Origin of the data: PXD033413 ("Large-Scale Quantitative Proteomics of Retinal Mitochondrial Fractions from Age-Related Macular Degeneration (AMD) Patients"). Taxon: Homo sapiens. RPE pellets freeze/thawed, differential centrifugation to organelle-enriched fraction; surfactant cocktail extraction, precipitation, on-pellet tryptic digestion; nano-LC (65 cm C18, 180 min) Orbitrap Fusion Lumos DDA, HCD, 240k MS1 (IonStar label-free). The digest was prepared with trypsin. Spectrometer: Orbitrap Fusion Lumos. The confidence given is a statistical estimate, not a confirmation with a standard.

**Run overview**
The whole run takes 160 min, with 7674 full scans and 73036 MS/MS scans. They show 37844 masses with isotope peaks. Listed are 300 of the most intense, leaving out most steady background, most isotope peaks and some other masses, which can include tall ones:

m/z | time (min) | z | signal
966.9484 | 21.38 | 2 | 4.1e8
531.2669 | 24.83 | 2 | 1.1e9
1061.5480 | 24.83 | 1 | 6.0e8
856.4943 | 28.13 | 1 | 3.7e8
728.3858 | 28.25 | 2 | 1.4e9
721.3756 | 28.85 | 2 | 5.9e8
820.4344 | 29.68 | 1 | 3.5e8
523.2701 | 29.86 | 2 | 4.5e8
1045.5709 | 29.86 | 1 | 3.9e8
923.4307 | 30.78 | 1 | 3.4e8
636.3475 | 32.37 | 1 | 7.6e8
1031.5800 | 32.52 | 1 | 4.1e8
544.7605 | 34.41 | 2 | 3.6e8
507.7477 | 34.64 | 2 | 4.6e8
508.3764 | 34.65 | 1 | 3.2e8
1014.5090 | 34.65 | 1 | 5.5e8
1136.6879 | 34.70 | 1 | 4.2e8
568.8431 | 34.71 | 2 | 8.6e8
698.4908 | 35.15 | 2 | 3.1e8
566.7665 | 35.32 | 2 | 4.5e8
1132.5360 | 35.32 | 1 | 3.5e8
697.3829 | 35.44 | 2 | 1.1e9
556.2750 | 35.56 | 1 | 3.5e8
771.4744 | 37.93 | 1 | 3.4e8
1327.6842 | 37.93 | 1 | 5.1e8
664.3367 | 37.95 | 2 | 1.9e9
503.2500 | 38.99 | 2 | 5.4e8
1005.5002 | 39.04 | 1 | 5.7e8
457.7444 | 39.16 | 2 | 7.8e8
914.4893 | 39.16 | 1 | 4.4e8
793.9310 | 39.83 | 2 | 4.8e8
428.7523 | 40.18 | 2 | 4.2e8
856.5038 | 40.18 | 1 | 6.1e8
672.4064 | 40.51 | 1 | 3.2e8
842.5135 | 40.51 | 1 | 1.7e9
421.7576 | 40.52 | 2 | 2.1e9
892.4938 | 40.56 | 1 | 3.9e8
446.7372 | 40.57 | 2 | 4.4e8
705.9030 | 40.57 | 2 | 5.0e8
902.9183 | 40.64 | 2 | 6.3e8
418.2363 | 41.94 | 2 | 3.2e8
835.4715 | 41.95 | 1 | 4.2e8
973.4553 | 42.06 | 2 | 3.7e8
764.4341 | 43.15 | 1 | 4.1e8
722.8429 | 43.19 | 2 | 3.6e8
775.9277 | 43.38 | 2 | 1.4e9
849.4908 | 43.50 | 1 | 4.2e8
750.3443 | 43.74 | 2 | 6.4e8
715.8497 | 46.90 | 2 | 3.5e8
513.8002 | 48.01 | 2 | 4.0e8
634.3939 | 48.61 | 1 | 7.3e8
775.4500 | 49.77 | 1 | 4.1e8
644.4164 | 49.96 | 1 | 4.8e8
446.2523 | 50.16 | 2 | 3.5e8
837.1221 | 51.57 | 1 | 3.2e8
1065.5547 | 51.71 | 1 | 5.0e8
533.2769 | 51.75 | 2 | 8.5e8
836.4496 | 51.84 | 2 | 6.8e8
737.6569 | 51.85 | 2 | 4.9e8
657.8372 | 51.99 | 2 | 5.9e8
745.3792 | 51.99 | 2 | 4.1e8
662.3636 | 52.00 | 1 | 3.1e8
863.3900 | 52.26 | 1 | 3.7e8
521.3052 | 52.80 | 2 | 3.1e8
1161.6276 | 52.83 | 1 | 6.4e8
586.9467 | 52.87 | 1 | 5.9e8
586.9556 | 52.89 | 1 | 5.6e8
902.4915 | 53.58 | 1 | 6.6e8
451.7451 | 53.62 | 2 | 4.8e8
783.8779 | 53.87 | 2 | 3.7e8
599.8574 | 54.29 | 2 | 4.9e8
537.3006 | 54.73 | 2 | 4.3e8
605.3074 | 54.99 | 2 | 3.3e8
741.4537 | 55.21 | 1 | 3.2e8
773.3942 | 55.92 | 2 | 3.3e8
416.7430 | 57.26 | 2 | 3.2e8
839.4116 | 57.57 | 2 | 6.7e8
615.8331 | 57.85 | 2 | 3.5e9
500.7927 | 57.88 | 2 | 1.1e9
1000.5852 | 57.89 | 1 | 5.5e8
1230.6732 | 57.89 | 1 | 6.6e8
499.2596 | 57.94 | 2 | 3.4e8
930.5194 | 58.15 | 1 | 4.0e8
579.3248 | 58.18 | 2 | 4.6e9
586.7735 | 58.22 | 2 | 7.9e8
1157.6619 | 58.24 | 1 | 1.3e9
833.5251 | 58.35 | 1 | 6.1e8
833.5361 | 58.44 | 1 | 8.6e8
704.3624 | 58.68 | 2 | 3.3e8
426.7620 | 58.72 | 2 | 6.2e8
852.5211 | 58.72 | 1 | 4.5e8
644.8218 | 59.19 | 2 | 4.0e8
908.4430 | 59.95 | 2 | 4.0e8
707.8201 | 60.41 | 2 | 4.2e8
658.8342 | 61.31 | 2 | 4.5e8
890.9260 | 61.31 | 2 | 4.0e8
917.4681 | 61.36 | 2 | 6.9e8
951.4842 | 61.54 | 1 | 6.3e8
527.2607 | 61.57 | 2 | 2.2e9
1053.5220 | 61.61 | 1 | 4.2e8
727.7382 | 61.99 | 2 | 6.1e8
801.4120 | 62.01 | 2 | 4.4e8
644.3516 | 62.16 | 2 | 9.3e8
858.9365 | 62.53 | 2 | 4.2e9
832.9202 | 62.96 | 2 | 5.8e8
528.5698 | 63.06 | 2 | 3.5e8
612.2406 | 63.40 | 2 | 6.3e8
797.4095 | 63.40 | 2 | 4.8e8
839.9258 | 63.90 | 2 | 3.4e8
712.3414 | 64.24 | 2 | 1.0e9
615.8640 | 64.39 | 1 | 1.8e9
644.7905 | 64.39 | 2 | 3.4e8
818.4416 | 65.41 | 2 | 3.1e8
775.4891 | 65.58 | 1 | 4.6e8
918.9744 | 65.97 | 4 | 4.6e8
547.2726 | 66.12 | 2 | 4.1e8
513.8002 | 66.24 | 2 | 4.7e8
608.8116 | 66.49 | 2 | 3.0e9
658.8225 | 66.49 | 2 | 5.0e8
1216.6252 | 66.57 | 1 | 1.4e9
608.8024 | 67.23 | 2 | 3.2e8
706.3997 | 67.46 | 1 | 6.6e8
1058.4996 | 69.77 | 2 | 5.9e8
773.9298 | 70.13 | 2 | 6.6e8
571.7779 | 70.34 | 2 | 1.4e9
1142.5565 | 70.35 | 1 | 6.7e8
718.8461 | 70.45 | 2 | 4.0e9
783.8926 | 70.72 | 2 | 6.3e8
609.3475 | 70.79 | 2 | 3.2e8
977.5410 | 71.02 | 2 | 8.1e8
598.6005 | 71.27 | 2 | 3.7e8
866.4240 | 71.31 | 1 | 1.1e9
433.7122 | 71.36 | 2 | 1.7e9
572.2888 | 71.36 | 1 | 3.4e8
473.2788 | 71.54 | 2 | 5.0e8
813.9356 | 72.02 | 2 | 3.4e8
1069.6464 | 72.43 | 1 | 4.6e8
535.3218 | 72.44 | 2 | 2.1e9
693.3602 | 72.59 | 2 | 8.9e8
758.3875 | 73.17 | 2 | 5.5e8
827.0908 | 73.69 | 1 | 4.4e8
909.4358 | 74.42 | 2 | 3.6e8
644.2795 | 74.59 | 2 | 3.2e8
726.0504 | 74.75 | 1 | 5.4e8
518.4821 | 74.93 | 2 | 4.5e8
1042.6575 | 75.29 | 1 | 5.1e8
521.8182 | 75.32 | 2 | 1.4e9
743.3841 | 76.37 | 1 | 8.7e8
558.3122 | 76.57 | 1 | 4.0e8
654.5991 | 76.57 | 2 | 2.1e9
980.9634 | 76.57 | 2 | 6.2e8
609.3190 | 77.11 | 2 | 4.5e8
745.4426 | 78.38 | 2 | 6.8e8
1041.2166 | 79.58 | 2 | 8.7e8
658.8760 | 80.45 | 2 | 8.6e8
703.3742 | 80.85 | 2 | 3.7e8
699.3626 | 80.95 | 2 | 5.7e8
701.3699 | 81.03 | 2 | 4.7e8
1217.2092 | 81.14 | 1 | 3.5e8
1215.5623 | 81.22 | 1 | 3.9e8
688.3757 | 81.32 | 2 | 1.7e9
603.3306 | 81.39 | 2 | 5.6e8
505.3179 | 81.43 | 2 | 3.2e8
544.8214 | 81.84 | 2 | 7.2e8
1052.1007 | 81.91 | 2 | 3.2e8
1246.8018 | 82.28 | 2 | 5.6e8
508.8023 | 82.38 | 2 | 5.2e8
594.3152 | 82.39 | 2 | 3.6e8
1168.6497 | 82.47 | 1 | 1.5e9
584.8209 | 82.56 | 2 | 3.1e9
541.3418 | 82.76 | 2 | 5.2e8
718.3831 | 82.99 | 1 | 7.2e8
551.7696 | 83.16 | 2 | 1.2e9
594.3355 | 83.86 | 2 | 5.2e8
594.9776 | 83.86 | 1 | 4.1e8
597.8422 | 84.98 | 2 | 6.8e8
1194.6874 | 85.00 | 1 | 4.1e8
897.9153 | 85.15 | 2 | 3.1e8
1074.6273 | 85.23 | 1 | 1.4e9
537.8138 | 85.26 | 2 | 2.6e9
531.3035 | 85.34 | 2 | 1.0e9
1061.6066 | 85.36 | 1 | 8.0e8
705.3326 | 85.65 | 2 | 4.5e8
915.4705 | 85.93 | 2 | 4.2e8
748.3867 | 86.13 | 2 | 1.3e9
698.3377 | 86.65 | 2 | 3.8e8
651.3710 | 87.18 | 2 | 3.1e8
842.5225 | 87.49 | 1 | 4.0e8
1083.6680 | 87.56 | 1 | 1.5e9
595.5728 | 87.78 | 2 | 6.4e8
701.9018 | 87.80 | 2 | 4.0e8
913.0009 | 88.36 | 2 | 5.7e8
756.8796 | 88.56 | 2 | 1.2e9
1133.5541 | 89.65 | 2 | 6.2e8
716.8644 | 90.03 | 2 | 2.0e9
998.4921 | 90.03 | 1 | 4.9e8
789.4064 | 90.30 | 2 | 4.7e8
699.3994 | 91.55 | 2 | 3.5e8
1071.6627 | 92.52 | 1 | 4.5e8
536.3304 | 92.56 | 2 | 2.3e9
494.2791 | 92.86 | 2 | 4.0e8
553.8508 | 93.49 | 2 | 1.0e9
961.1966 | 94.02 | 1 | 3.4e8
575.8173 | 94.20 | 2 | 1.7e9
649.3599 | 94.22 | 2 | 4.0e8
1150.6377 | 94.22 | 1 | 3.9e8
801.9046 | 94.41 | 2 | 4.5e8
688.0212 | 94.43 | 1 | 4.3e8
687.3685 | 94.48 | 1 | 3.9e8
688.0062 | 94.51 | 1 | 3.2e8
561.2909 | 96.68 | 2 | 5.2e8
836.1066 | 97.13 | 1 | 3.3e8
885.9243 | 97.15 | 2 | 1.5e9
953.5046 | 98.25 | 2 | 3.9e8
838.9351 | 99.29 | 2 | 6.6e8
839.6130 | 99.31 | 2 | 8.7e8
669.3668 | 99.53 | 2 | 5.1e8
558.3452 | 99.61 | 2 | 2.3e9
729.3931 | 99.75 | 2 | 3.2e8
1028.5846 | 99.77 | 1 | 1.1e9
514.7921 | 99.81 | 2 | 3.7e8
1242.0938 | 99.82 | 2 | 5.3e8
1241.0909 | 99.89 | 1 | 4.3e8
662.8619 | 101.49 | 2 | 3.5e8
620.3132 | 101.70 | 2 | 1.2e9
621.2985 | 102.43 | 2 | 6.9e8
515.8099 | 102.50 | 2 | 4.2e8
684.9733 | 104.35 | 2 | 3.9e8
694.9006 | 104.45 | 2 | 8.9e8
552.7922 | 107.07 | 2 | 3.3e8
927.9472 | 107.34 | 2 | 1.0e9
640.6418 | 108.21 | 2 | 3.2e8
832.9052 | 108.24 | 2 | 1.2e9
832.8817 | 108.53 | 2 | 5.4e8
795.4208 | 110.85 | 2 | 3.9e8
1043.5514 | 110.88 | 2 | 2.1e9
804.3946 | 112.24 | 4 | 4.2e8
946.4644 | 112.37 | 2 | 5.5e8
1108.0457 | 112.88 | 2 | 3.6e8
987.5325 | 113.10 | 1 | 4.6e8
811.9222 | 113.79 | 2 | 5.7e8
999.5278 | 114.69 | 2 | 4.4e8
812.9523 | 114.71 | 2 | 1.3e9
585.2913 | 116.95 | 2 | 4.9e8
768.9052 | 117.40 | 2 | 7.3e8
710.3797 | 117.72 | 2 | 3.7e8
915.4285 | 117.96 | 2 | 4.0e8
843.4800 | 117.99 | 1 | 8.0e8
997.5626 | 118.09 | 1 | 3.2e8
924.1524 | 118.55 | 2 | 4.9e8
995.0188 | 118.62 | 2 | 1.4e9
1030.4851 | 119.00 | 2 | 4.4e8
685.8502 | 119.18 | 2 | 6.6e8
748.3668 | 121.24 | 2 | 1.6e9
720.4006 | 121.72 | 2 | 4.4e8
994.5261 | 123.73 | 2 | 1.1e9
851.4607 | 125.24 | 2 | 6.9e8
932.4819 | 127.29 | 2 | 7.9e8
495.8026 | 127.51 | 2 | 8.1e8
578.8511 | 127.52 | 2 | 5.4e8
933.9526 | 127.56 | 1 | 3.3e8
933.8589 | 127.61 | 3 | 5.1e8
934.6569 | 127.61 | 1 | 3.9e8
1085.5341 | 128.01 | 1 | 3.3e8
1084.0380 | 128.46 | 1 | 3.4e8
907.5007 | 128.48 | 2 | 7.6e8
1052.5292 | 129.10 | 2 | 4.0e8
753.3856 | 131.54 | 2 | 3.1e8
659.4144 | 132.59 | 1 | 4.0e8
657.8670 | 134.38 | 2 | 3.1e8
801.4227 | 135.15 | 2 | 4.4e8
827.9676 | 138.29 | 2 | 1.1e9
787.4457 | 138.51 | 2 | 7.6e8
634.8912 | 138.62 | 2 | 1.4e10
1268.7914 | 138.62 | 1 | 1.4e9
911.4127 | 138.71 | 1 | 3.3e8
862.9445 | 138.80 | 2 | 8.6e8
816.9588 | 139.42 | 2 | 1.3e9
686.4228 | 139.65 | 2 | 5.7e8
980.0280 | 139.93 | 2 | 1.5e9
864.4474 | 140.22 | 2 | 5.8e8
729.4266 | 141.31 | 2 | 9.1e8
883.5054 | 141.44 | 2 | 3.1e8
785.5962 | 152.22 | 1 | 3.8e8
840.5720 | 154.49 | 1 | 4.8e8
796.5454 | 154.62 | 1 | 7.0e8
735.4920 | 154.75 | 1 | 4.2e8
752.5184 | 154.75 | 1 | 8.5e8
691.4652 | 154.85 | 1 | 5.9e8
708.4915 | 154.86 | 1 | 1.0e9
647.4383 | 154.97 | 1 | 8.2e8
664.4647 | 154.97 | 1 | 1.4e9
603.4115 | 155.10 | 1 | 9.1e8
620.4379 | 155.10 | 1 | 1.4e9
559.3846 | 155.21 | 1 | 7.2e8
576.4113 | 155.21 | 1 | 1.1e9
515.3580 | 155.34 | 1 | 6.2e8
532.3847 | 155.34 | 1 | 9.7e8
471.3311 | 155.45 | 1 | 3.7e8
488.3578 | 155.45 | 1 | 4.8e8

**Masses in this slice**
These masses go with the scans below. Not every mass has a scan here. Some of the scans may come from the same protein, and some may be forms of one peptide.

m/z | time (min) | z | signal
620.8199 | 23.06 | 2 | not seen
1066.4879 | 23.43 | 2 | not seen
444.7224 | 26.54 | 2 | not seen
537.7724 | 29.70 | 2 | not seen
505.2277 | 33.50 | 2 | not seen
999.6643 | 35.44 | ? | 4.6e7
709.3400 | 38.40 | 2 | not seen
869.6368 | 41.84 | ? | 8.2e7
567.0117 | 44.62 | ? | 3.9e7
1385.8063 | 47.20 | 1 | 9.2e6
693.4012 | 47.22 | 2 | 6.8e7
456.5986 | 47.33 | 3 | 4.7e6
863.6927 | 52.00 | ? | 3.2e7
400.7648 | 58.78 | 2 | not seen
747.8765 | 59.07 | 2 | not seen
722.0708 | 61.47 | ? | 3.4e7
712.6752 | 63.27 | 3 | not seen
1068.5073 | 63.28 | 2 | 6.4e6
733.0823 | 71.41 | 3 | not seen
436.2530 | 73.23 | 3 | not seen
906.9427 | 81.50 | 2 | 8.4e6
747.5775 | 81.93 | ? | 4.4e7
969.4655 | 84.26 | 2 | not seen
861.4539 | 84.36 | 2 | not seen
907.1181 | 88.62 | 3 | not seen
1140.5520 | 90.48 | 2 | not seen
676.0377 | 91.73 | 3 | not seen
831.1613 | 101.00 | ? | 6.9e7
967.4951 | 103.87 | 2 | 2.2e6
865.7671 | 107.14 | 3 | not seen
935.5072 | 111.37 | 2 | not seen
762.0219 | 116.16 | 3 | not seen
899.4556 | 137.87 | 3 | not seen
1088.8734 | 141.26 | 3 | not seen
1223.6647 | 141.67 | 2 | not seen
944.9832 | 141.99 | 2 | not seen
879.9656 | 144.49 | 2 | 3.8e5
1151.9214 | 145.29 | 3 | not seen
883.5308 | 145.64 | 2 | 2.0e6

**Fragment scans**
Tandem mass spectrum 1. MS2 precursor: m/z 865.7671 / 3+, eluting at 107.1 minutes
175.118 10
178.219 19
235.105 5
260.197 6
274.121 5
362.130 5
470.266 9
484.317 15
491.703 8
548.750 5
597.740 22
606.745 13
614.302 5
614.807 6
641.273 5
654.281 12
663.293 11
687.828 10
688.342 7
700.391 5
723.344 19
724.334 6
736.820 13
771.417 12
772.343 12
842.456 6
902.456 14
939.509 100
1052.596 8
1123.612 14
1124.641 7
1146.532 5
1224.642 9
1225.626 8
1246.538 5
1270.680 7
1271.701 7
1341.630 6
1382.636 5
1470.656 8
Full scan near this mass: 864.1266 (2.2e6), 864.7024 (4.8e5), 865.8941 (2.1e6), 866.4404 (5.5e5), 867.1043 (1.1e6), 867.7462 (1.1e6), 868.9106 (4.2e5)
Best hit: no confident match

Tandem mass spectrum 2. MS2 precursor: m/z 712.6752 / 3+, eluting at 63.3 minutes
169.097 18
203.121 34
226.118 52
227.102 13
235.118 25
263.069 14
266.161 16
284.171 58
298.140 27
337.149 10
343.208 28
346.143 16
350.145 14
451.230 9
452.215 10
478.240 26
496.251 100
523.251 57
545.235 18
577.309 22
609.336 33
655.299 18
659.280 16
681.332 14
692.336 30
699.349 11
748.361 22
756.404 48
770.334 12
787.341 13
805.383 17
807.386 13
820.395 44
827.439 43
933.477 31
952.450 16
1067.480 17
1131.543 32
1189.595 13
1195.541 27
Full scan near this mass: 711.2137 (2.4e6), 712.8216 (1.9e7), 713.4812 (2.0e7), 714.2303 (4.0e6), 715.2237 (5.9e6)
Best hit: APEPQPQGFDNQAFLPDHK - confident
Labelled peaks:
| m/z | ion |
|---|---|
| 284.171 | y2 |
| 496.251 | y4 |
| 609.336 | y5 |
| 756.404 | y6 |
| 827.439 | y7 |
| 807.386 | y14²⁺ |
| 169.097 | b2 |
| 298.140 | b3 |
| 523.251 | b5 |
| 748.361 | b7 |
| 805.383 | b8 |
| 952.450 | b9 |
| 1067.480 | b10 |
| 266.161 | y2-H2O |
| 478.240 | y4-H2O |
| 226.118 | int(PQ) |
| 227.102 | int(PE) |
| 350.145 | int(PDH) |
| 451.230 | int(PQPQ) |
| 452.215 | int(PEPQ) |
| 545.235 | int(PQGFD) |
| 659.280 | int(PQGFDN) |
Probable second peptide in the scan: MVDM(ox)LQDSFPAR, 2+, precursor 713.33. Ions: y3 343.208, b3 346.143, y5 577.309, y6 692.336, y7 820.395, y8 933.477, y10 1195.541

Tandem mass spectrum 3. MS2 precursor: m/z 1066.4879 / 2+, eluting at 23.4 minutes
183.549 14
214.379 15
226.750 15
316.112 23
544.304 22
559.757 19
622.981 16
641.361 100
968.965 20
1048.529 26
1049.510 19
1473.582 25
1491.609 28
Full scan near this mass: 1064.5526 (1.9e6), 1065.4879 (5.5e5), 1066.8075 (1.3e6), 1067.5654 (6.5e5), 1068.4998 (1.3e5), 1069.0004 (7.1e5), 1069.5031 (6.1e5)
Best hit: AEDMYSAQSHQAATPPKDGK - possible
Labelled peaks:
| m/z | ion |
|---|---|
| 544.304 | y5 |
| 641.361 | y6 |
| 316.112 | b3 |
| 1491.609 | b14 |
| 1473.582 | b14-H2O |

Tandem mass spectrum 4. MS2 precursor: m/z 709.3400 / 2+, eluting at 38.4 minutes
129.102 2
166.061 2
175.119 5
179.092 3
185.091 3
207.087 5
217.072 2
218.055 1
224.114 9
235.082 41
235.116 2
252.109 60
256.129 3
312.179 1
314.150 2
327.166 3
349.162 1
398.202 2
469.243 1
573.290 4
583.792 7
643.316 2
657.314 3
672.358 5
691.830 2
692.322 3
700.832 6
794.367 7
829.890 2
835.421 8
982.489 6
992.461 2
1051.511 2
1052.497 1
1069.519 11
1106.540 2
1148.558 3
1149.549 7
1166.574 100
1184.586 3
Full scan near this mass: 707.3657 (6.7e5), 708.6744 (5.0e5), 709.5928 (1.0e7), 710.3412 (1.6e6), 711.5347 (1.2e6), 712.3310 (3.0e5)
Best hit: NHPSFYVFNHR - confident
Labelled peaks:
| m/z | ion |
|---|---|
| 175.119 | y1 |
| 312.179 | y2 |
| 573.290 | y4 |
| 672.358 | y5 |
| 835.421 | y6 |
| 982.489 | y7 |
| 1069.519 | y8 |
| 1166.574 | y9 |
| 583.792 | y9²⁺ |
| 252.109 | b2 |
| 349.162 | b3 |
| 992.461 | b8 |
| 1051.511 | y8-H2O |
| 1052.497 | y8-NH3 |
| 1148.558 | y9-H2O |
| 1149.549 | y9-NH3 |
| 643.316 | y10-H2O²⁺ |
| 235.082 | b2-NH3 |
| 224.114 | a2 |
| 700.832 | precursor-NH3²⁺ |
| 185.091 | int(PS) |

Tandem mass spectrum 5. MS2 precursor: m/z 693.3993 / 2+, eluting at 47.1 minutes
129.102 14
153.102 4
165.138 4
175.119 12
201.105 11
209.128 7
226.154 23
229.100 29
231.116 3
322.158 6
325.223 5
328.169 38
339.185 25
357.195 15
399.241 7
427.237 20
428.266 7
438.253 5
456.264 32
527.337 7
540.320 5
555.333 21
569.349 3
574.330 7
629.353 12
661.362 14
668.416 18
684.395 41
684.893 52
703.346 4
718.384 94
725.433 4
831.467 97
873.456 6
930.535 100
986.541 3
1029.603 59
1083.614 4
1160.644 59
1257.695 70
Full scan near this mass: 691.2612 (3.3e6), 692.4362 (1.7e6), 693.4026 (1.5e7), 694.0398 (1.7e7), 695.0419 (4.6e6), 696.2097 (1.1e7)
Best hit: KPMVVLGSSALQR - confident
Labelled peaks:
| m/z | ion |
|---|---|
| 175.119 | y1 |
| 574.330 | y5 |
| 661.362 | y6 |
| 718.384 | y7 |
| 831.467 | y8 |
| 930.535 | y9 |
| 1029.603 | y10 |
| 1160.644 | y11 |
| 1257.695 | y12 |
| 629.353 | y12²⁺ |
| 226.154 | b2 |
| 357.195 | b3 |
| 456.264 | b4 |
| 555.333 | b5 |
| 668.416 | b6 |
| 725.433 | b7 |
| 1083.614 | b11 |
| 209.128 | b2-NH3 |
| 339.185 | b3-H2O |
| 438.253 | b4-H2O |
| 428.266 | a4 |
| 527.337 | a5 |
| 684.395 | precursor-H2O²⁺ |
| 201.105 | int(PM-CO) |
| 229.100 | int(PM) |
| 231.116 | int(MV) |
| 328.169 | int(PMV) |
| 427.237 | int(PMVV) |
| 540.320 | int(PMVVL) |
| 684.893 | precursor-H2O²⁺ 13C |

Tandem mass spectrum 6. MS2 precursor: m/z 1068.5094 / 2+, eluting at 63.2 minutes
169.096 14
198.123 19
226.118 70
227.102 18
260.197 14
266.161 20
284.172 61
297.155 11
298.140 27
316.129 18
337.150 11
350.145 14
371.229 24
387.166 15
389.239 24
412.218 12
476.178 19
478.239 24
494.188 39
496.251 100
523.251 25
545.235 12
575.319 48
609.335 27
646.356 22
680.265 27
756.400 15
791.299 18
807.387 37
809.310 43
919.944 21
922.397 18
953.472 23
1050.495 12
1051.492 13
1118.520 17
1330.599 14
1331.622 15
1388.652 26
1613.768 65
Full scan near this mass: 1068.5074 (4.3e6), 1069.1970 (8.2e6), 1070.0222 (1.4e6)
The same neutral mass as scan 2, at another charge and at about the same time. The peaks in common include that scan's b2, b3, b5, y2, y4, y5, y6 and y14²⁺.
Best hit: APEPQPQGFDNQAFLPDHK - confident
Labelled peaks:
| m/z | ion |
|---|---|
| 284.172 | y2 |
| 496.251 | y4 |
| 609.335 | y5 |
| 756.400 | y6 |
| 1388.652 | y12 |
| 1613.768 | y14 |
| 807.387 | y14²⁺ |
| 919.944 | y16²⁺ |
| 169.096 | b2 |
| 298.140 | b3 |
| 523.251 | b5 |
| 266.161 | y2-H2O |
| 478.239 | y4-H2O |
| 198.123 | int(PQ-CO) |
| 226.118 | int(PQ) |
| 227.102 | int(PE) |
| 350.145 | int(PDH) |
| 545.235 | int(PQGFD) |

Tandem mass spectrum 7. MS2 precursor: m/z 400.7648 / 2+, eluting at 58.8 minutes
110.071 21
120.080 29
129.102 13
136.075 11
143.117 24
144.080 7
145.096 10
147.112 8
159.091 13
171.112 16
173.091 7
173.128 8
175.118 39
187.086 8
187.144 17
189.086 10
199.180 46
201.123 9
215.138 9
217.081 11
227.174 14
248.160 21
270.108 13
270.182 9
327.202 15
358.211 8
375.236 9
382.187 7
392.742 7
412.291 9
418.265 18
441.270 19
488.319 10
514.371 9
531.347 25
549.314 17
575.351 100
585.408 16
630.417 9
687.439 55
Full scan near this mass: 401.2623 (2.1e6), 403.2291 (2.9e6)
Best hit: IGVLGITK - confident
Labelled peaks:
| m/z | ion |
|---|---|
| 147.112 | y1 |
| 248.160 | y2 |
| 418.265 | y4 |
| 531.347 | y5 |
| 630.417 | y6 |
| 687.439 | y7 |
| 171.112 | b2 |
| 270.182 | b3 |
| 129.102 | y1-H2O |
| 201.123 | y4-NH3²⁺ |
| 143.117 | a2 |
| 327.202 | int(GVLG) |

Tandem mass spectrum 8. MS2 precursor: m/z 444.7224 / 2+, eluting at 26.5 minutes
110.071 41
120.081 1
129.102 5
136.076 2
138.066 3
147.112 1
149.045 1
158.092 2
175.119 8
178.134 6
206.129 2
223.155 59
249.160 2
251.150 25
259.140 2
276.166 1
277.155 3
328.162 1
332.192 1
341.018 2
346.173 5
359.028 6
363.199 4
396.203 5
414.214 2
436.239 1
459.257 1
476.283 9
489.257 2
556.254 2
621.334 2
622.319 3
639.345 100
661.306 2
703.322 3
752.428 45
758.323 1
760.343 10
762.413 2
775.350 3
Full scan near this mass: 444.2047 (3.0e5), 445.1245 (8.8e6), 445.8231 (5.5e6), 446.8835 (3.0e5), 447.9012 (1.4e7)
Best hit: KGFMYSR - probable
Labelled peaks:
| m/z | ion |
|---|---|
| 175.119 | y1 |
| 556.254 | y4 |
| 703.322 | y5 |
| 760.343 | y6 |
| 158.092 | y1-NH3 |
| 120.081 | F immonium |
| 136.076 | Y immonium |
Probable second peptide in the scan: HIYLSTR, 2+, precursor 445.25. Ions: b2 251.150, y2 276.166, y3 363.199, b3 414.214, y4 476.283, y5 639.345, y6 752.428

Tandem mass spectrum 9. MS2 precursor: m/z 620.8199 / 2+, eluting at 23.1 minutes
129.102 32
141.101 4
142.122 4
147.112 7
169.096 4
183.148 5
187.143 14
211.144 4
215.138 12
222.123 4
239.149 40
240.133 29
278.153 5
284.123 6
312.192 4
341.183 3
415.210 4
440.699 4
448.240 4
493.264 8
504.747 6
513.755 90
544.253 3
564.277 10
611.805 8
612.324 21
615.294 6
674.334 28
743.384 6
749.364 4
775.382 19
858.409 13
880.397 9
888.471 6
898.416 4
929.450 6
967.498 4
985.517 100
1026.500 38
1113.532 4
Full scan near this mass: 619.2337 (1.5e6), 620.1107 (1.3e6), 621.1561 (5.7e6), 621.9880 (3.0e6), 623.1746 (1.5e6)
Best hit: LTPADKAEHMK - confident
Labelled peaks:
| m/z | ion |
|---|---|
| 147.112 | y1 |
| 278.153 | y2 |
| 415.210 | y3 |
| 544.253 | y4 |
| 615.294 | y5 |
| 743.384 | y6 |
| 858.409 | y7 |
| 929.450 | y8 |
| 1026.500 | y9 |
| 513.755 | y9²⁺ |
| 564.277 | y10²⁺ |
| 215.138 | b2 |
| 312.192 | b3 |
| 129.102 | y1-H2O |
| 504.747 | y9-H2O²⁺ |
| 187.143 | a2 |
| 611.805 | precursor-H2O²⁺ |
| 284.123 | int(PAD) |

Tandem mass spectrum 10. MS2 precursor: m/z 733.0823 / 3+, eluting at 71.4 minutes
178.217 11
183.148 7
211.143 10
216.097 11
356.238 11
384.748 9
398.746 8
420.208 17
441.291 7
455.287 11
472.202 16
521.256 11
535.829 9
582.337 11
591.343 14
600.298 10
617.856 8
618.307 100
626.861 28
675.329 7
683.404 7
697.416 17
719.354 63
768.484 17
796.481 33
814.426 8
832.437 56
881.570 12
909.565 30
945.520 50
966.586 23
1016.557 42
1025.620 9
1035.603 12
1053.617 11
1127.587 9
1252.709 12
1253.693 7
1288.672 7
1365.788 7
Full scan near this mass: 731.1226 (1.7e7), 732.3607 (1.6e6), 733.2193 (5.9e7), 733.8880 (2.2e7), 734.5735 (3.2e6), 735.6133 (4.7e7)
Best hit: AKRPLMVLGSQALLTPTSADK - confident
Labelled peaks:
| m/z | ion |
|---|---|
| 420.208 | y4 |
| 521.256 | y5 |
| 618.307 | y6 |
| 719.354 | y7 |
| 832.437 | y8 |
| 945.520 | y9 |
| 1016.557 | y10 |
| 1288.672 | y13 |
| 356.238 | b3 |
| 697.416 | b6 |
| 796.481 | b7 |
| 398.746 | b7²⁺ |
| 909.565 | b8 |
| 455.287 | b8²⁺ |
| 966.586 | b9 |
| 1053.617 | b10 |
| 591.343 | b11²⁺ |
| 1252.709 | b12 |
| 626.861 | b12²⁺ |
| 1365.788 | b13 |
| 683.404 | b13²⁺ |
| 600.298 | y6-H2O |
| 814.426 | y8-H2O |
| 1127.587 | y11-NH3 |
| 1035.603 | b10-H2O |
| 582.337 | b11-H2O²⁺ |
| 617.856 | b12-H2O²⁺ |
| 768.484 | a7 |
| 881.570 | a8 |
| 1025.620 | a10 |
| 183.148 | int(PL-CO) |
| 211.143 | int(PL) |
| 216.097 | int(SQ) |
| 472.202 | int(PTSAD) |

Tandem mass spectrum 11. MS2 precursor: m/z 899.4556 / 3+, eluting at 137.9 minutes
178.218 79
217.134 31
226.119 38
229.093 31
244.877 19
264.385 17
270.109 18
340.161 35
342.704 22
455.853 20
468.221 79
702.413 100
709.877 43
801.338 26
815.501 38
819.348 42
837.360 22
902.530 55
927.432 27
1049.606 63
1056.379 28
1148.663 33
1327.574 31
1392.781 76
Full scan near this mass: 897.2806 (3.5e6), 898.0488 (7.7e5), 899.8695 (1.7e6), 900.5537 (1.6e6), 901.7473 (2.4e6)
Best hit: GTEFDSSLPQNQPFVFSLGTGQVIK - probable
Labelled peaks:
| m/z | ion |
|---|---|
| 702.413 | y7 |
| 815.501 | y8 |
| 902.530 | y9 |
| 1049.606 | y10 |
| 1148.663 | y11 |
| 1392.781 | y13 |
| 837.360 | b8 |
| 342.704 | y7-H2O²⁺ |
| 270.109 | b3-H2O |
| 819.348 | b8-H2O |
| 226.119 | int(PQ) |
| 340.161 | int(PQN) |
| 468.221 | int(PQNQ) |

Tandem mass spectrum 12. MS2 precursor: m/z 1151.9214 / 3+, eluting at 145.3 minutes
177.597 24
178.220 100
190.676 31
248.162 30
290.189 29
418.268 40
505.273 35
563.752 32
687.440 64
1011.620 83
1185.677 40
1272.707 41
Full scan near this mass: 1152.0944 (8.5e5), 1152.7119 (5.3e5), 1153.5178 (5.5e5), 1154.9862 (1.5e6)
Relative to scan 7, the neutral mass is about 2653.23 Da heavier. Shared peaks include that scan's y2, y4 and y7.
Best hit: GIFVEGLSC(cam)VLDGIFGTGNGSTSSSPNIGVLGITK - possible
Labelled peaks:
| m/z | ion |
|---|---|
| 248.162 | y2 |
| 418.268 | y4 |
| 687.440 | y7 |
| 1011.620 | y10 |
| 1185.677 | y12 |
| 1272.707 | y13 |
| 290.189 | a3 |

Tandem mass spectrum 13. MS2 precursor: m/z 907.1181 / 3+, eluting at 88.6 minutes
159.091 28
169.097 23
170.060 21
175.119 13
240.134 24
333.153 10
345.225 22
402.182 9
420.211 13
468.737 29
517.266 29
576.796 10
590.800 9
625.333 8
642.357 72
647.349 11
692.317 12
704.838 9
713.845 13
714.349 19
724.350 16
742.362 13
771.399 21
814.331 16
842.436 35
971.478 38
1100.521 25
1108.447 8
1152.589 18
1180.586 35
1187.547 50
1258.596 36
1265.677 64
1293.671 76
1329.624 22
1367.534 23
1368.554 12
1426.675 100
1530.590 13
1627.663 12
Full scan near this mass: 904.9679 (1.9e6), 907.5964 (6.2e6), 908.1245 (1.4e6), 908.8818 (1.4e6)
Best hit: WQRPSSPPPFLPAASEEAEPAEGLR - confident
Labelled peaks:
| m/z | ion |
|---|---|
| 175.119 | y1 |
| 345.225 | y3 |
| 642.357 | y6 |
| 771.399 | y7 |
| 842.436 | y8 |
| 971.478 | y9 |
| 1100.521 | y10 |
| 1187.547 | y11 |
| 1258.596 | y12 |
| 1329.624 | y13 |
| 1426.675 | y14 |
| 713.845 | y14²⁺ |
| 742.362 | b6 |
| 420.211 | b7²⁺ |
| 468.737 | b8²⁺ |
| 517.266 | b9²⁺ |
| 1180.586 | b10 |
| 590.800 | b10²⁺ |
| 1293.671 | b11 |
| 625.333 | y6-NH3 |
| 704.838 | y14-H2O²⁺ |
| 724.350 | b6-H2O |
| 1152.589 | a10 |
| 1265.677 | a11 |
| 169.097 | int(PA) |
| 240.134 | int(PAA) |
| 159.091 | W immonium |
| 714.349 | y14²⁺ 13C |

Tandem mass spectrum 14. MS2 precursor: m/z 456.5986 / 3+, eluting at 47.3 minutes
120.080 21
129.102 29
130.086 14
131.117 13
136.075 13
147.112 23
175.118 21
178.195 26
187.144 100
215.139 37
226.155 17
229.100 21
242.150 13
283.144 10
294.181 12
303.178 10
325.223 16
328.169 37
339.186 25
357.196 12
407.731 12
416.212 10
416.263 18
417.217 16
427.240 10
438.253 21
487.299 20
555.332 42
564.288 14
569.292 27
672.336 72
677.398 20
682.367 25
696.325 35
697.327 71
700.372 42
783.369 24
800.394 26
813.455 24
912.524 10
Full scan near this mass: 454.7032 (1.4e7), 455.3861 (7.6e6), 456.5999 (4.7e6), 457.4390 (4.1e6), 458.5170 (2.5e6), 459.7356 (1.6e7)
Best hit: KPMVVLGS(-h2o)SALQR - possible; or KPMVVLGSS(-h2o)ALQR - possible
Too few site-determining ions to place the modification firmly.
Labelled peaks for the first candidate:
| m/z | ion |
|---|---|
| 175.118 | y1 |
| 303.178 | y2 |
| 416.263 | y3 |
| 487.299 | y4 |
| 700.372 | y7 |
| 813.455 | y8 |
| 912.524 | y9 |
| 226.155 | b2 |
| 357.196 | b3 |
| 555.332 | b5 |
| 682.367 | y7-H2O |
| 339.186 | b3-H2O |
| 438.253 | b4-H2O |
| 328.169 | int(PMV) |
| 427.240 | int(PMVV) |

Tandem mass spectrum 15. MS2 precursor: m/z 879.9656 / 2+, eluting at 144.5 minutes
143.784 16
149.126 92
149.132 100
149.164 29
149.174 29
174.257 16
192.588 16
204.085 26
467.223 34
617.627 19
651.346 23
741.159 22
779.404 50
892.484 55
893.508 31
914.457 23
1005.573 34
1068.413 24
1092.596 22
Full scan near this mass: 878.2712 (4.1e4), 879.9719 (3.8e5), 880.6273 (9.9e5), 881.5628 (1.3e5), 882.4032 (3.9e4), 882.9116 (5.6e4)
Best hit: DIHTLAQLISAYSLVD - probable
Labelled peaks:
| m/z | ion |
|---|---|
| 467.223 | b4 |
| 651.346 | b6 |
| 779.404 | b7 |
| 892.484 | b8 |
| 1005.573 | b9 |
| 1092.596 | b10 |

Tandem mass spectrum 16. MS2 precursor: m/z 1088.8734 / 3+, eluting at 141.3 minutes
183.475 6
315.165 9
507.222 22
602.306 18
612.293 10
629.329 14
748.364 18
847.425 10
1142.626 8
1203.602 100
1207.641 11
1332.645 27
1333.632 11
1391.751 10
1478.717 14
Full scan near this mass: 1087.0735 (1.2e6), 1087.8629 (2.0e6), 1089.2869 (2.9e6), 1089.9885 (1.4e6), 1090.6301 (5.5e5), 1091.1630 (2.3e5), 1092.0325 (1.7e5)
Best hit: ATAASNLIEVFVDGQSVMVEPGTTVLQAC(cam)EK - possible
Labelled peaks:
| m/z | ion |
|---|---|
| 507.222 | y4 |
| 748.364 | y6 |
| 847.425 | y7 |
| 1203.602 | y11 |
| 602.306 | y11²⁺ |
| 1332.645 | y12 |
| 315.165 | b4 |
| 629.329 | b7 |
| 612.293 | b7-NH3 |

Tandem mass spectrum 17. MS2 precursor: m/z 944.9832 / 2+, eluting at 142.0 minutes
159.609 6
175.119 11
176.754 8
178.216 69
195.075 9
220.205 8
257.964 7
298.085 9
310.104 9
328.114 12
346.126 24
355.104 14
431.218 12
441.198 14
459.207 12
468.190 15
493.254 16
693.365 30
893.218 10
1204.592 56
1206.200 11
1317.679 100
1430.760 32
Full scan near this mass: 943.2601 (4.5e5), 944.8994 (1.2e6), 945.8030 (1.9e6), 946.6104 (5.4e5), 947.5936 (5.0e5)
Best hit: ETDLLLD(-h2o)DSLVSIFGNR - unlikely; or ETDLLLDD(-h2o)SLVSIFGNR - unlikely; or ETDLLLDDS(-h2o)LVSIFGNR - unlikely
Too few site-determining ions to place the modification firmly.
Labelled peaks for the first candidate:
| m/z | ion |
|---|---|
| 175.119 | y1 |
| 493.254 | y4 |
| 693.365 | y6 |
| 1204.592 | y11 |
| 1317.679 | y12 |
| 1430.760 | y13 |
| 346.126 | b3 |
| 459.207 | b4 |
| 328.114 | b3-H2O |
| 441.198 | b4-H2O |

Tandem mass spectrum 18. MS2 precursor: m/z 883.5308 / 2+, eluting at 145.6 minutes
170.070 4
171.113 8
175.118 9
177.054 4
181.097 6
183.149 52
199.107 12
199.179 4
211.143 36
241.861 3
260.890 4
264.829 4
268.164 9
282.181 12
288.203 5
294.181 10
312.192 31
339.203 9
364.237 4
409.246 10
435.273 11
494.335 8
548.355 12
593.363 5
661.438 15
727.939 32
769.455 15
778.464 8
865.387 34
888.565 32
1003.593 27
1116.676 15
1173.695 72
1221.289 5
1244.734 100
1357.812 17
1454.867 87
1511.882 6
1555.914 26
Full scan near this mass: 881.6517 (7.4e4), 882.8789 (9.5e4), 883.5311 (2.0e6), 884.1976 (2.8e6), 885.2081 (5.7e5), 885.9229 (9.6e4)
Best hit: LPTPIAGLDNIILFLR - confident
Labelled peaks:
| m/z | ion |
|---|---|
| 175.118 | y1 |
| 288.203 | y2 |
| 435.273 | y3 |
| 548.355 | y4 |
| 661.438 | y5 |
| 888.565 | y7 |
| 1003.593 | y8 |
| 1116.676 | y9 |
| 1173.695 | y10 |
| 1244.734 | y11 |
| 1357.812 | y12 |
| 1454.867 | y13 |
| 727.939 | y13²⁺ |
| 1555.914 | y14 |
| 778.464 | y14²⁺ |
| 211.143 | b2 |
| 312.192 | b3 |
| 409.246 | b4 |
| 593.363 | b6 |
| 769.455 | y14-H2O²⁺ |
| 294.181 | b3-H2O |
| 183.149 | a2 |
| 171.113 | int(GL) |
| 181.097 | int(PT-H2O) |
| 199.107 | int(PT) |
| 282.181 | int(PIA) |
| 339.203 | int(PIAG) |

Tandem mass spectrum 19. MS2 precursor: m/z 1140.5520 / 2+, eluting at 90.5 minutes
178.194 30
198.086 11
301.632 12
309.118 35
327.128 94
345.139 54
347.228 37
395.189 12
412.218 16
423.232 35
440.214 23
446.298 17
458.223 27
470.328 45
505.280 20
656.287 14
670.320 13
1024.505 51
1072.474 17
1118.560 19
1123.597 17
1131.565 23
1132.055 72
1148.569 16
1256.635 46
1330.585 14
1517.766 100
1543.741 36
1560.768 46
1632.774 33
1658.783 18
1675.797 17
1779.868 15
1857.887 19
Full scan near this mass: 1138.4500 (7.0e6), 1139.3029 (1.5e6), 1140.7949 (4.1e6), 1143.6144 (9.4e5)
Best hit: ESQLFDPSDLQDTSNR(cit)VTVK - probable
Labelled peaks:
| m/z | ion |
|---|---|
| 347.228 | y3 |
| 446.298 | y4 |
| 1148.569 | y10 |
| 1560.768 | y14 |
| 1675.797 | y15 |
| 345.139 | b3 |
| 458.223 | b4 |
| 1543.741 | y14-NH3 |
| 1658.783 | y15-NH3 |
| 327.128 | b3-H2O |
| 440.214 | b4-H2O |
| 1131.565 | precursor-H2O²⁺ |
| 1132.055 | precursor-NH3²⁺ |
| 656.287 | int(PSDLQD) |

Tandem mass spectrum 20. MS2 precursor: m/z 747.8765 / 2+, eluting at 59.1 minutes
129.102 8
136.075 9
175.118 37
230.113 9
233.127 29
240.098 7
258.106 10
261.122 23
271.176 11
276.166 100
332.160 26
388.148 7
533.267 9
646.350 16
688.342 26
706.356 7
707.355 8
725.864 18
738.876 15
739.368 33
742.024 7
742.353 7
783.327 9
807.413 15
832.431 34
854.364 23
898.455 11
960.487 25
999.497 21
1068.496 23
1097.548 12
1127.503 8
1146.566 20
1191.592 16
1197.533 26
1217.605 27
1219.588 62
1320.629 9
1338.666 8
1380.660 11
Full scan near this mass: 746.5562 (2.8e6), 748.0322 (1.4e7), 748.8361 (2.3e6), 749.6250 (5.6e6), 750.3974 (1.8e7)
Best hit: PYAFTARPWETR - probable
Labelled peaks:
| m/z | ion |
|---|---|
| 175.118 | y1 |
| 276.166 | y2 |
| 688.342 | y5 |
| 261.122 | b2 |
| 332.160 | b3 |
| 807.413 | b7 |
| 1219.588 | b10 |
| 1320.629 | b11 |
| 898.455 | y7-NH3 |
| 999.497 | y8-NH3 |
| 1146.566 | y9-NH3 |
| 1217.605 | y10-NH3 |
| 1380.660 | y11-NH3 |
| 233.127 | a2 |
| 1191.592 | a10 |
| 738.876 | precursor-H2O²⁺ |
| 739.368 | precursor-NH3²⁺ |
| 136.075 | Y immonium |

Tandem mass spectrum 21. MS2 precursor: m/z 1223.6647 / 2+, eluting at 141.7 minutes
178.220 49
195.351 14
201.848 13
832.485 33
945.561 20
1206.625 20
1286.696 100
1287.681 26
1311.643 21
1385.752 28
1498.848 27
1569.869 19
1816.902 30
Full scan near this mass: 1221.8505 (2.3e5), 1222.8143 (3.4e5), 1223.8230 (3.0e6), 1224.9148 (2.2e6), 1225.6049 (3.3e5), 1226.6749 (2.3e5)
Best hit: FIQEPYVALVPEDIPAGSIIFK - probable
Labelled peaks:
| m/z | ion |
|---|---|
| 832.485 | y8 |
| 945.561 | y9 |
| 1286.696 | y12 |
| 1385.752 | y13 |
| 1498.848 | y14 |
| 1569.869 | y15 |

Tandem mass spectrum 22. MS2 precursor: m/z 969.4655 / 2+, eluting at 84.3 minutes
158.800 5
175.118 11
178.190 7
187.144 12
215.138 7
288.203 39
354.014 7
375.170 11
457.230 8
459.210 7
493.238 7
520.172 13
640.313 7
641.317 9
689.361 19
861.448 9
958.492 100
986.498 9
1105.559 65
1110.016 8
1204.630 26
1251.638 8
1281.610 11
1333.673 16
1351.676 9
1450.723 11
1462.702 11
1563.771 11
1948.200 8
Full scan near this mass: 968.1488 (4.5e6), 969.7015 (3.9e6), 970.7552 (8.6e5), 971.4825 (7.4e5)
Best hit: TLC(cam)TEEVFPTAGAGTDLR - confident
Labelled peaks:
| m/z | ion |
|---|---|
| 175.118 | y1 |
| 288.203 | y2 |
| 689.361 | y7 |
| 861.448 | y9 |
| 958.492 | y10 |
| 1105.559 | y11 |
| 1204.630 | y12 |
| 1333.673 | y13 |
| 1462.702 | y14 |
| 1563.771 | y15 |
| 215.138 | b2 |
| 375.170 | b3 |
| 187.144 | a2 |
| 459.210 | int(TEEV) |
| 520.172 | int(C(cam)TEE) |

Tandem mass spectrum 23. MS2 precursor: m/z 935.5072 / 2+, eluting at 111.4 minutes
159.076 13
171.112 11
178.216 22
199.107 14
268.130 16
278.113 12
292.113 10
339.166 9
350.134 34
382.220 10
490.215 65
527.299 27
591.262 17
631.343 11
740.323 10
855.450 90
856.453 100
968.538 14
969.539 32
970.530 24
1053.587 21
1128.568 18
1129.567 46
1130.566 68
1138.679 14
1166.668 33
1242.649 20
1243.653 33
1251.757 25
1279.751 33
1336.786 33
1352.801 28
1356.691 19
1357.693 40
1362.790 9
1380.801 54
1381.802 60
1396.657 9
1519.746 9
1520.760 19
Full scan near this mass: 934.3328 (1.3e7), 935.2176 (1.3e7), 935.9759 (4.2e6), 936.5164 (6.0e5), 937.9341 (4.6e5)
Best hit: RPLMVLGSQALLTPTSAD - probable
Labelled peaks:
| m/z | ion |
|---|---|
| 292.113 | y3 |
| 490.215 | y5 |
| 591.262 | y6 |
| 1053.587 | b10 |
| 527.299 | b10²⁺ |
| 1166.668 | b11 |
| 1279.751 | b12 |
| 1380.801 | b13 |
| 1362.790 | b13-H2O |
| 1138.679 | a11 |
| 1251.757 | a12 |
| 1352.801 | a13 |
| 1381.802 | b13 13C |

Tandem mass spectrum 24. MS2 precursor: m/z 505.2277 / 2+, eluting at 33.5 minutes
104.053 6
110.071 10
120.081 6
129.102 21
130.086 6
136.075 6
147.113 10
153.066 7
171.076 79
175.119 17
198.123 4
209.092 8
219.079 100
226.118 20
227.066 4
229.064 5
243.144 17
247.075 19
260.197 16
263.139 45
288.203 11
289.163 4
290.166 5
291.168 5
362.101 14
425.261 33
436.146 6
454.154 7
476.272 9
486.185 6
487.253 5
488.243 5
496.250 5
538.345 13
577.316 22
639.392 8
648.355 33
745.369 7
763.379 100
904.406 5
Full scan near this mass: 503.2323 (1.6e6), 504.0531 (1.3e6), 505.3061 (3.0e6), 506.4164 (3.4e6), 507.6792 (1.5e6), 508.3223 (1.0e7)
Best hit: DMDATSELK - confident
Labelled peaks:
| m/z | ion |
|---|---|
| 147.113 | y1 |
| 260.197 | y2 |
| 476.272 | y4 |
| 577.316 | y5 |
| 289.163 | y5²⁺ |
| 648.355 | y6 |
| 763.379 | y7 |
| 247.075 | b2 |
| 362.101 | b3 |
| 129.102 | y1-H2O |
| 130.086 | y1-NH3 |
| 745.369 | y7-H2O |
| 229.064 | b2-H2O |
| 219.079 | a2 |
| 104.053 | M immonium |

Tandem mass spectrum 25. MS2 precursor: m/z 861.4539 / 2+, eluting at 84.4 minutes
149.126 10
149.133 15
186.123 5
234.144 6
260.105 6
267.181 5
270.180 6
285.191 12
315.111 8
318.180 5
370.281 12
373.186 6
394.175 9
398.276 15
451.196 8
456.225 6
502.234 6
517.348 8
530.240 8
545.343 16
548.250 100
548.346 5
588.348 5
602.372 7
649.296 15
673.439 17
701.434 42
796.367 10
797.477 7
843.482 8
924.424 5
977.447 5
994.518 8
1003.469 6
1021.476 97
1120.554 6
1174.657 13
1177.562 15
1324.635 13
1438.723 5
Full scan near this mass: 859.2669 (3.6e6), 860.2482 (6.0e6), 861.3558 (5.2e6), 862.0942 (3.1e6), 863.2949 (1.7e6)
Best hit: KGVLFGVPGAFTPGC(cam)SK - confident
Labelled peaks:
| m/z | ion |
|---|---|
| 234.144 | y2 |
| 394.175 | y3 |
| 451.196 | y4 |
| 548.250 | y5 |
| 649.296 | y6 |
| 796.367 | y7 |
| 924.424 | y9 |
| 1021.476 | y10 |
| 1120.554 | y11 |
| 1177.562 | y12 |
| 1324.635 | y13 |
| 186.123 | b2 |
| 285.191 | b3 |
| 398.276 | b4 |
| 545.343 | b5 |
| 602.372 | b6 |
| 701.434 | b7 |
| 1174.657 | b12 |
| 530.240 | y5-H2O |
| 1003.469 | y10-H2O |
| 502.234 | y10-H2O²⁺ |
| 267.181 | b3-H2O |
| 370.281 | a4 |
| 517.348 | a5 |
| 673.439 | a7 |
| 270.180 | int(GVL) |
| 315.111 | int(PGC(cam)) |
| 318.180 | int(LFG) |
| 373.186 | int(PGAF) |

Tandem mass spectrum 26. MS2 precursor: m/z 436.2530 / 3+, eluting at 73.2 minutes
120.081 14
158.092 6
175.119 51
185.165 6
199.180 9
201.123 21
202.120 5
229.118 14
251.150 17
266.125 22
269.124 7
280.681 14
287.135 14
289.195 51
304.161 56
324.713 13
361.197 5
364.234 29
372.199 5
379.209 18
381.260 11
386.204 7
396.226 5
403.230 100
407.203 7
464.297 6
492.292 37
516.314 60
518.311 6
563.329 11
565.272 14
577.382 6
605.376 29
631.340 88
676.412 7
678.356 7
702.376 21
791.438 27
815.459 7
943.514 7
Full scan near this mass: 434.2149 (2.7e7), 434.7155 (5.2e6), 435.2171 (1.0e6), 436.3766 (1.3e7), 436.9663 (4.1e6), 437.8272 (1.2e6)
Best hit: LLHQLADLVER - confident
Labelled peaks:
| m/z | ion |
|---|---|
| 175.119 | y1 |
| 304.161 | y2 |
| 403.230 | y3 |
| 202.120 | y3²⁺ |
| 516.314 | y4 |
| 631.340 | y5 |
| 702.376 | y6 |
| 815.459 | y7 |
| 943.514 | y8 |
| 364.234 | b3 |
| 492.292 | b4 |
| 605.376 | b5 |
| 676.412 | b6 |
| 791.438 | b7 |
| 396.226 | b7²⁺ |
| 158.092 | y1-NH3 |
| 287.135 | y2-NH3 |
| 386.204 | y3-NH3 |
| 199.180 | a2 |
| 464.297 | a4 |
| 577.382 | a5 |
| 201.123 | int(DL-CO) |
| 229.118 | int(DL) |
| 251.150 | int(LH) |
| 266.125 | int(HQ) |
| 379.209 | int(LHQ) |

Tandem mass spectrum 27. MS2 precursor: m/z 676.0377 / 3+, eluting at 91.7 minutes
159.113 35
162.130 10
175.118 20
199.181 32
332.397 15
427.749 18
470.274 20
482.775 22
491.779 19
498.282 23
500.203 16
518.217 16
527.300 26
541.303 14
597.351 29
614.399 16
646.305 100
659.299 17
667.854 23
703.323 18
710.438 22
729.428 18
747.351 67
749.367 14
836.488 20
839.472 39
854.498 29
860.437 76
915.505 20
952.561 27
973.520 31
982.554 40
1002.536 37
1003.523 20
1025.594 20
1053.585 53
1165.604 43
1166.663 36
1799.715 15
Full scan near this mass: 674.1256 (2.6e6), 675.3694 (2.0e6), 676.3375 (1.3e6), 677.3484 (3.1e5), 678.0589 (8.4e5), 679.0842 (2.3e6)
Relative to scan 23, the neutral mass is about 156.09 Da heavier. Recurring here: scan 23's b10, b10²⁺ and b11. Shifted by that mass: scan 23's y5 to 646.305 (y6 here), y6 to 747.351 (y7 here).
Best hit: RPLMVLGSQALLTPTS(fo)ADK - possible; or RPLMVLGSQALLTPT(fo)SADK - unlikely
Too few site-determining ions to place the modification firmly.
Labelled peaks for the first candidate:
| m/z | ion |
|---|---|
| 646.305 | y6 |
| 747.351 | y7 |
| 860.437 | y8 |
| 973.520 | y9 |
| 498.282 | b4 |
| 597.351 | b5 |
| 710.438 | b6 |
| 854.498 | b8 |
| 427.749 | b8²⁺ |
| 982.554 | b9 |
| 491.779 | b9²⁺ |
| 1053.585 | b10 |
| 527.300 | b10²⁺ |
| 1166.663 | b11 |
| 175.118 | b3-H2O²⁺ |
| 836.488 | b8-H2O |
| 482.775 | b9-H2O²⁺ |
| 1025.594 | a10 |

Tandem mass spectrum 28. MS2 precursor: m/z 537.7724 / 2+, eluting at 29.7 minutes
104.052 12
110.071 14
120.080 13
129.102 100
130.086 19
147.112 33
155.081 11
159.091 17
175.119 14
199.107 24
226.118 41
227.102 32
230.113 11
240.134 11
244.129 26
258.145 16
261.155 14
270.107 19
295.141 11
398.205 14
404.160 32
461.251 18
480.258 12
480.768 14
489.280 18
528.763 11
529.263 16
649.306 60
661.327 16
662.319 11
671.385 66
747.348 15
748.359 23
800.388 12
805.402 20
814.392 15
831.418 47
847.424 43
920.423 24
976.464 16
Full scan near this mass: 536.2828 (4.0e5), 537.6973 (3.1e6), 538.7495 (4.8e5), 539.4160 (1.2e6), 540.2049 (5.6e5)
Best hit: DKC(cam)PLWQK - confident
Labelled peaks:
| m/z | ion |
|---|---|
| 147.112 | y1 |
| 461.251 | y3 |
| 671.385 | y5 |
| 831.418 | y6 |
| 480.258 | y7²⁺ |
| 244.129 | b2 |
| 404.160 | b3 |
| 129.102 | y1-H2O |
| 130.086 | y1-NH3 |
| 258.145 | y2-NH3 |
| 814.392 | y6-NH3 |
| 226.118 | b2-H2O |
| 227.102 | b2-NH3 |
| 528.763 | precursor-H2O²⁺ |
| 529.263 | precursor-NH3²⁺ |
| 159.091 | W immonium |
Probable second peptide in the scan: GPDGVC(cam)LSGGR, 2+, precursor 537.75. Ions: b2 155.081, y1 175.119, b3 270.107, y5 489.280, y6 649.306, y8 805.402, y9 920.423

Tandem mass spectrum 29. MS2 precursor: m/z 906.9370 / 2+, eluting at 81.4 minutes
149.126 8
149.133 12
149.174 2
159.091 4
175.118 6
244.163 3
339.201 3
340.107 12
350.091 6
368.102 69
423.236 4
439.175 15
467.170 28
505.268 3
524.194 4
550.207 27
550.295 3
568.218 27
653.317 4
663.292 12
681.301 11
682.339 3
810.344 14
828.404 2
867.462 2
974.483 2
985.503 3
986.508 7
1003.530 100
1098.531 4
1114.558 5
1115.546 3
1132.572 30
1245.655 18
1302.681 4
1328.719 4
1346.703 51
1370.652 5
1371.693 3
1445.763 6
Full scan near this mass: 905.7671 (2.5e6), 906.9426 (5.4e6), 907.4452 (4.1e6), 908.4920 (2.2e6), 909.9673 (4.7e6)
Best hit: C(pyrocam)SHVTLEPGANQITFR - possible
Labelled peaks:
| m/z | ion |
|---|---|
| 175.118 | y1 |
| 423.236 | y3 |
| 1003.530 | y9 |
| 1132.572 | y10 |
| 1245.655 | y11 |
| 1346.703 | y12 |
| 1445.763 | y13 |
| 368.102 | b3 |
| 467.170 | b4 |
| 568.218 | b5 |
| 681.301 | b6 |
| 810.344 | b7 |
| 986.508 | y9-NH3 |
| 1114.558 | y10-H2O |
| 1115.546 | y10-NH3 |
| 350.091 | b3-H2O |
| 550.207 | b5-H2O |
| 663.292 | b6-H2O |
| 340.107 | a3 |
| 439.175 | a4 |

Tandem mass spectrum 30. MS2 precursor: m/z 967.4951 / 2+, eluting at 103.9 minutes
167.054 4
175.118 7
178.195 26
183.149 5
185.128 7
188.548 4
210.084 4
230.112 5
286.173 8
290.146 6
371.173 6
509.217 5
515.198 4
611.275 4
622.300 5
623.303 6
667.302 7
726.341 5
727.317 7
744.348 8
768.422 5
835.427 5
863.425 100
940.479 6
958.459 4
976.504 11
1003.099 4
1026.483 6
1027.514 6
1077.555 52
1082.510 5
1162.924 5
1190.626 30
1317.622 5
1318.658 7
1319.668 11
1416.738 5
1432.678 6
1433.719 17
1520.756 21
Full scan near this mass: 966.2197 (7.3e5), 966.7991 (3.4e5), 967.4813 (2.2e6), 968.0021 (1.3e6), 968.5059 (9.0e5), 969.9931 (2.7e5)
Best hit: LATQSNEITIPVTFES(fo)R - probable
Labelled peaks:
| m/z | ion |
|---|---|
| 175.118 | y1 |
| 290.146 | y2 |
| 667.302 | y5 |
| 863.425 | y7 |
| 976.504 | y8 |
| 1077.555 | y9 |
| 1190.626 | y10 |
| 1319.668 | y11 |
| 1433.719 | y12 |
| 1520.756 | y13 |
| 185.128 | b2 |
| 286.173 | b3 |
| 744.348 | b7 |
| 726.341 | b7-H2O |
| 727.317 | b7-NH3 |
| 940.479 | b9-H2O |
| 230.112 | int(TQ) |

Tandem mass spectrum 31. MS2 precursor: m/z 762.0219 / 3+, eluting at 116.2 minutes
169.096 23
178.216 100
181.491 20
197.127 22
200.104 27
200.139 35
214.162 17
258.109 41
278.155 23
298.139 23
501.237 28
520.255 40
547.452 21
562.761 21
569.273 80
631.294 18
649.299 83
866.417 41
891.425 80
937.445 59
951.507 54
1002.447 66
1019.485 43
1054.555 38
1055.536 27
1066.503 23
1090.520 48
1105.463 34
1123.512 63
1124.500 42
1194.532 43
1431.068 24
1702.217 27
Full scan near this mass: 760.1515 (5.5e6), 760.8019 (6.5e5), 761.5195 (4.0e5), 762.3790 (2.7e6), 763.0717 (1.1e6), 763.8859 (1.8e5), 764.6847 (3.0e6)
Best hit: C(pyrocam)KPSLPAEAEGAAQELENQMK - likely
Labelled peaks:
| m/z | ion |
|---|---|
| 278.155 | y2 |
| 520.255 | y4 |
| 649.299 | y5 |
| 891.425 | y7 |
| 1019.485 | y8 |
| 1090.520 | y9 |
| 569.273 | b5 |
| 866.417 | b8 |
| 937.445 | b9 |
| 1123.512 | b11 |
| 631.294 | y5-H2O |
| 1002.447 | y8-NH3 |
| 501.237 | y8-H2O²⁺ |
| 169.096 | int(PA) |
| 200.104 | int(AQ) |
| 258.109 | int(QE) |
| 298.139 | int(PAE) |

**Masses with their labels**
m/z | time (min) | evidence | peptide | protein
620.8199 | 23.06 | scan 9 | LTPADKAEHMK | AUP1
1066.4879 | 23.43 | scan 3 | AEDMYSAQSHQAATPPKDGK (uncertain) | GPRC5C, if the peptide is right
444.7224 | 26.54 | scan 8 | KGFMYSR | SLC39A6
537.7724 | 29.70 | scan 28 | DKC(cam)PLWQK | CLCN4
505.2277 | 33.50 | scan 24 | DMDATSELK | MMGT1
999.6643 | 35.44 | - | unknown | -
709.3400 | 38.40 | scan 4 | NHPSFYVFNHR | MMGT1
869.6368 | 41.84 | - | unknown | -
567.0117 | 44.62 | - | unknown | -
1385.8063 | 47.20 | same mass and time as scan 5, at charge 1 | KPMVVLGSSALQR | NDUFS1
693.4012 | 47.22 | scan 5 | KPMVVLGSSALQR | NDUFS1
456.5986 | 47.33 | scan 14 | KPMVVLGS(-h2o)SALQR (site uncertain) | NDUFS1
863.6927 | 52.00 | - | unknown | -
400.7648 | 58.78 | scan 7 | IGVLGITK | SLC23A2 (or a close relative)
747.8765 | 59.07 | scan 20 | PYAFTARPWETR | NDUFS1
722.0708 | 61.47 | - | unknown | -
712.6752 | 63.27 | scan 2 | APEPQPQGFDNQAFLPDHK | CDHR5
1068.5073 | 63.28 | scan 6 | APEPQPQGFDNQAFLPDHK | CDHR5
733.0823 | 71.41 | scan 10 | AKRPLMVLGSQALLTPTSADK | ILVBL
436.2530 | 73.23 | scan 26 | LLHQLADLVER | ALDH1A3
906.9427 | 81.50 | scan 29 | C(pyrocam)SHVTLEPGANQITFR (only a guess) | TRAPPC10, if the peptide is right
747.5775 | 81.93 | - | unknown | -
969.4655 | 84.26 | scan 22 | TLC(cam)TEEVFPTAGAGTDLR | NDUFS1
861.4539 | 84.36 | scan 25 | KGVLFGVPGAFTPGC(cam)SK | PRDX5
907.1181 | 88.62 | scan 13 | WQRPSSPPPFLPAASEEAEPAEGLR | TPRN
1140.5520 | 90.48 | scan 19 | ESQLFDPSDLQDTSNR(cit)VTVK | LIMCH1
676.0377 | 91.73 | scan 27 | RPLMVLGSQALLTPTS(fo)ADK (site uncertain) | ILVBL
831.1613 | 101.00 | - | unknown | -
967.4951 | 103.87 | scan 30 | LATQSNEITIPVTFES(fo)R | HSPB1
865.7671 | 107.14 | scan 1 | unknown | -
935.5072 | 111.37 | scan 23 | RPLMVLGSQALLTPTSAD | ILVBL
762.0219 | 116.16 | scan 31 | C(pyrocam)KPSLPAEAEGAAQELENQMK (uncertain) | TMEM120A, if the peptide is right
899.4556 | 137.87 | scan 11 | GTEFDSSLPQNQPFVFSLGTGQVIK | FKBP2
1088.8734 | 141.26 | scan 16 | ATAASNLIEVFVDGQSVMVEPGTTVLQAC(cam)EK (uncertain) | NDUFS1, if the peptide is right
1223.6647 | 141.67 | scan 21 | FIQEPYVALVPEDIPAGSIIFK | CDHR1
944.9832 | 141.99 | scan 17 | ETDLLLD(-h2o)DSLVSIFGNR (only a guess) | PRDX5, if the peptide is right
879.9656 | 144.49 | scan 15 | DIHTLAQLISAYSLVD | SRP72
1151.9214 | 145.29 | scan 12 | GIFVEGLSC(cam)VLDGIFGTGNGSTSSSPNIGVLGITK (uncertain) | SLC23A2, if the peptide is right
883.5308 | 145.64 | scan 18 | LPTPIAGLDNIILFLR | LIMCH1

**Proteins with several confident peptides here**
- Scans 4 and 24: 2 peptides of ER membrane protein complex subunit 5 (MMGT1, Q8N4V1). These scans cover residues 69-77 and 86-96 of its 131 residues.
- Scans 5, 14, 20 and 22: 3 peptides of NADH-ubiquinone oxidoreductase 75 kDa subunit, mitochondrial (NDUFS1, P28331). These scans cover residues 235-246, 365-382 and 471-483 of its 727 residues. Scan 16 may belong here too.
- Scans 10, 23 and 27: 3 peptides of 2-hydroxyacyl-CoA lyase 2 (ILVBL, A1L0T0). These scans cover residues 283-303 of its 632 residues.
- Scans 18 and 19: 2 peptides of LIM and calponin homology domains-containing protein 1 (LIMCH1, Q9UPQ0). These scans cover residues 72-87 and 96-115 of its 1083 residues.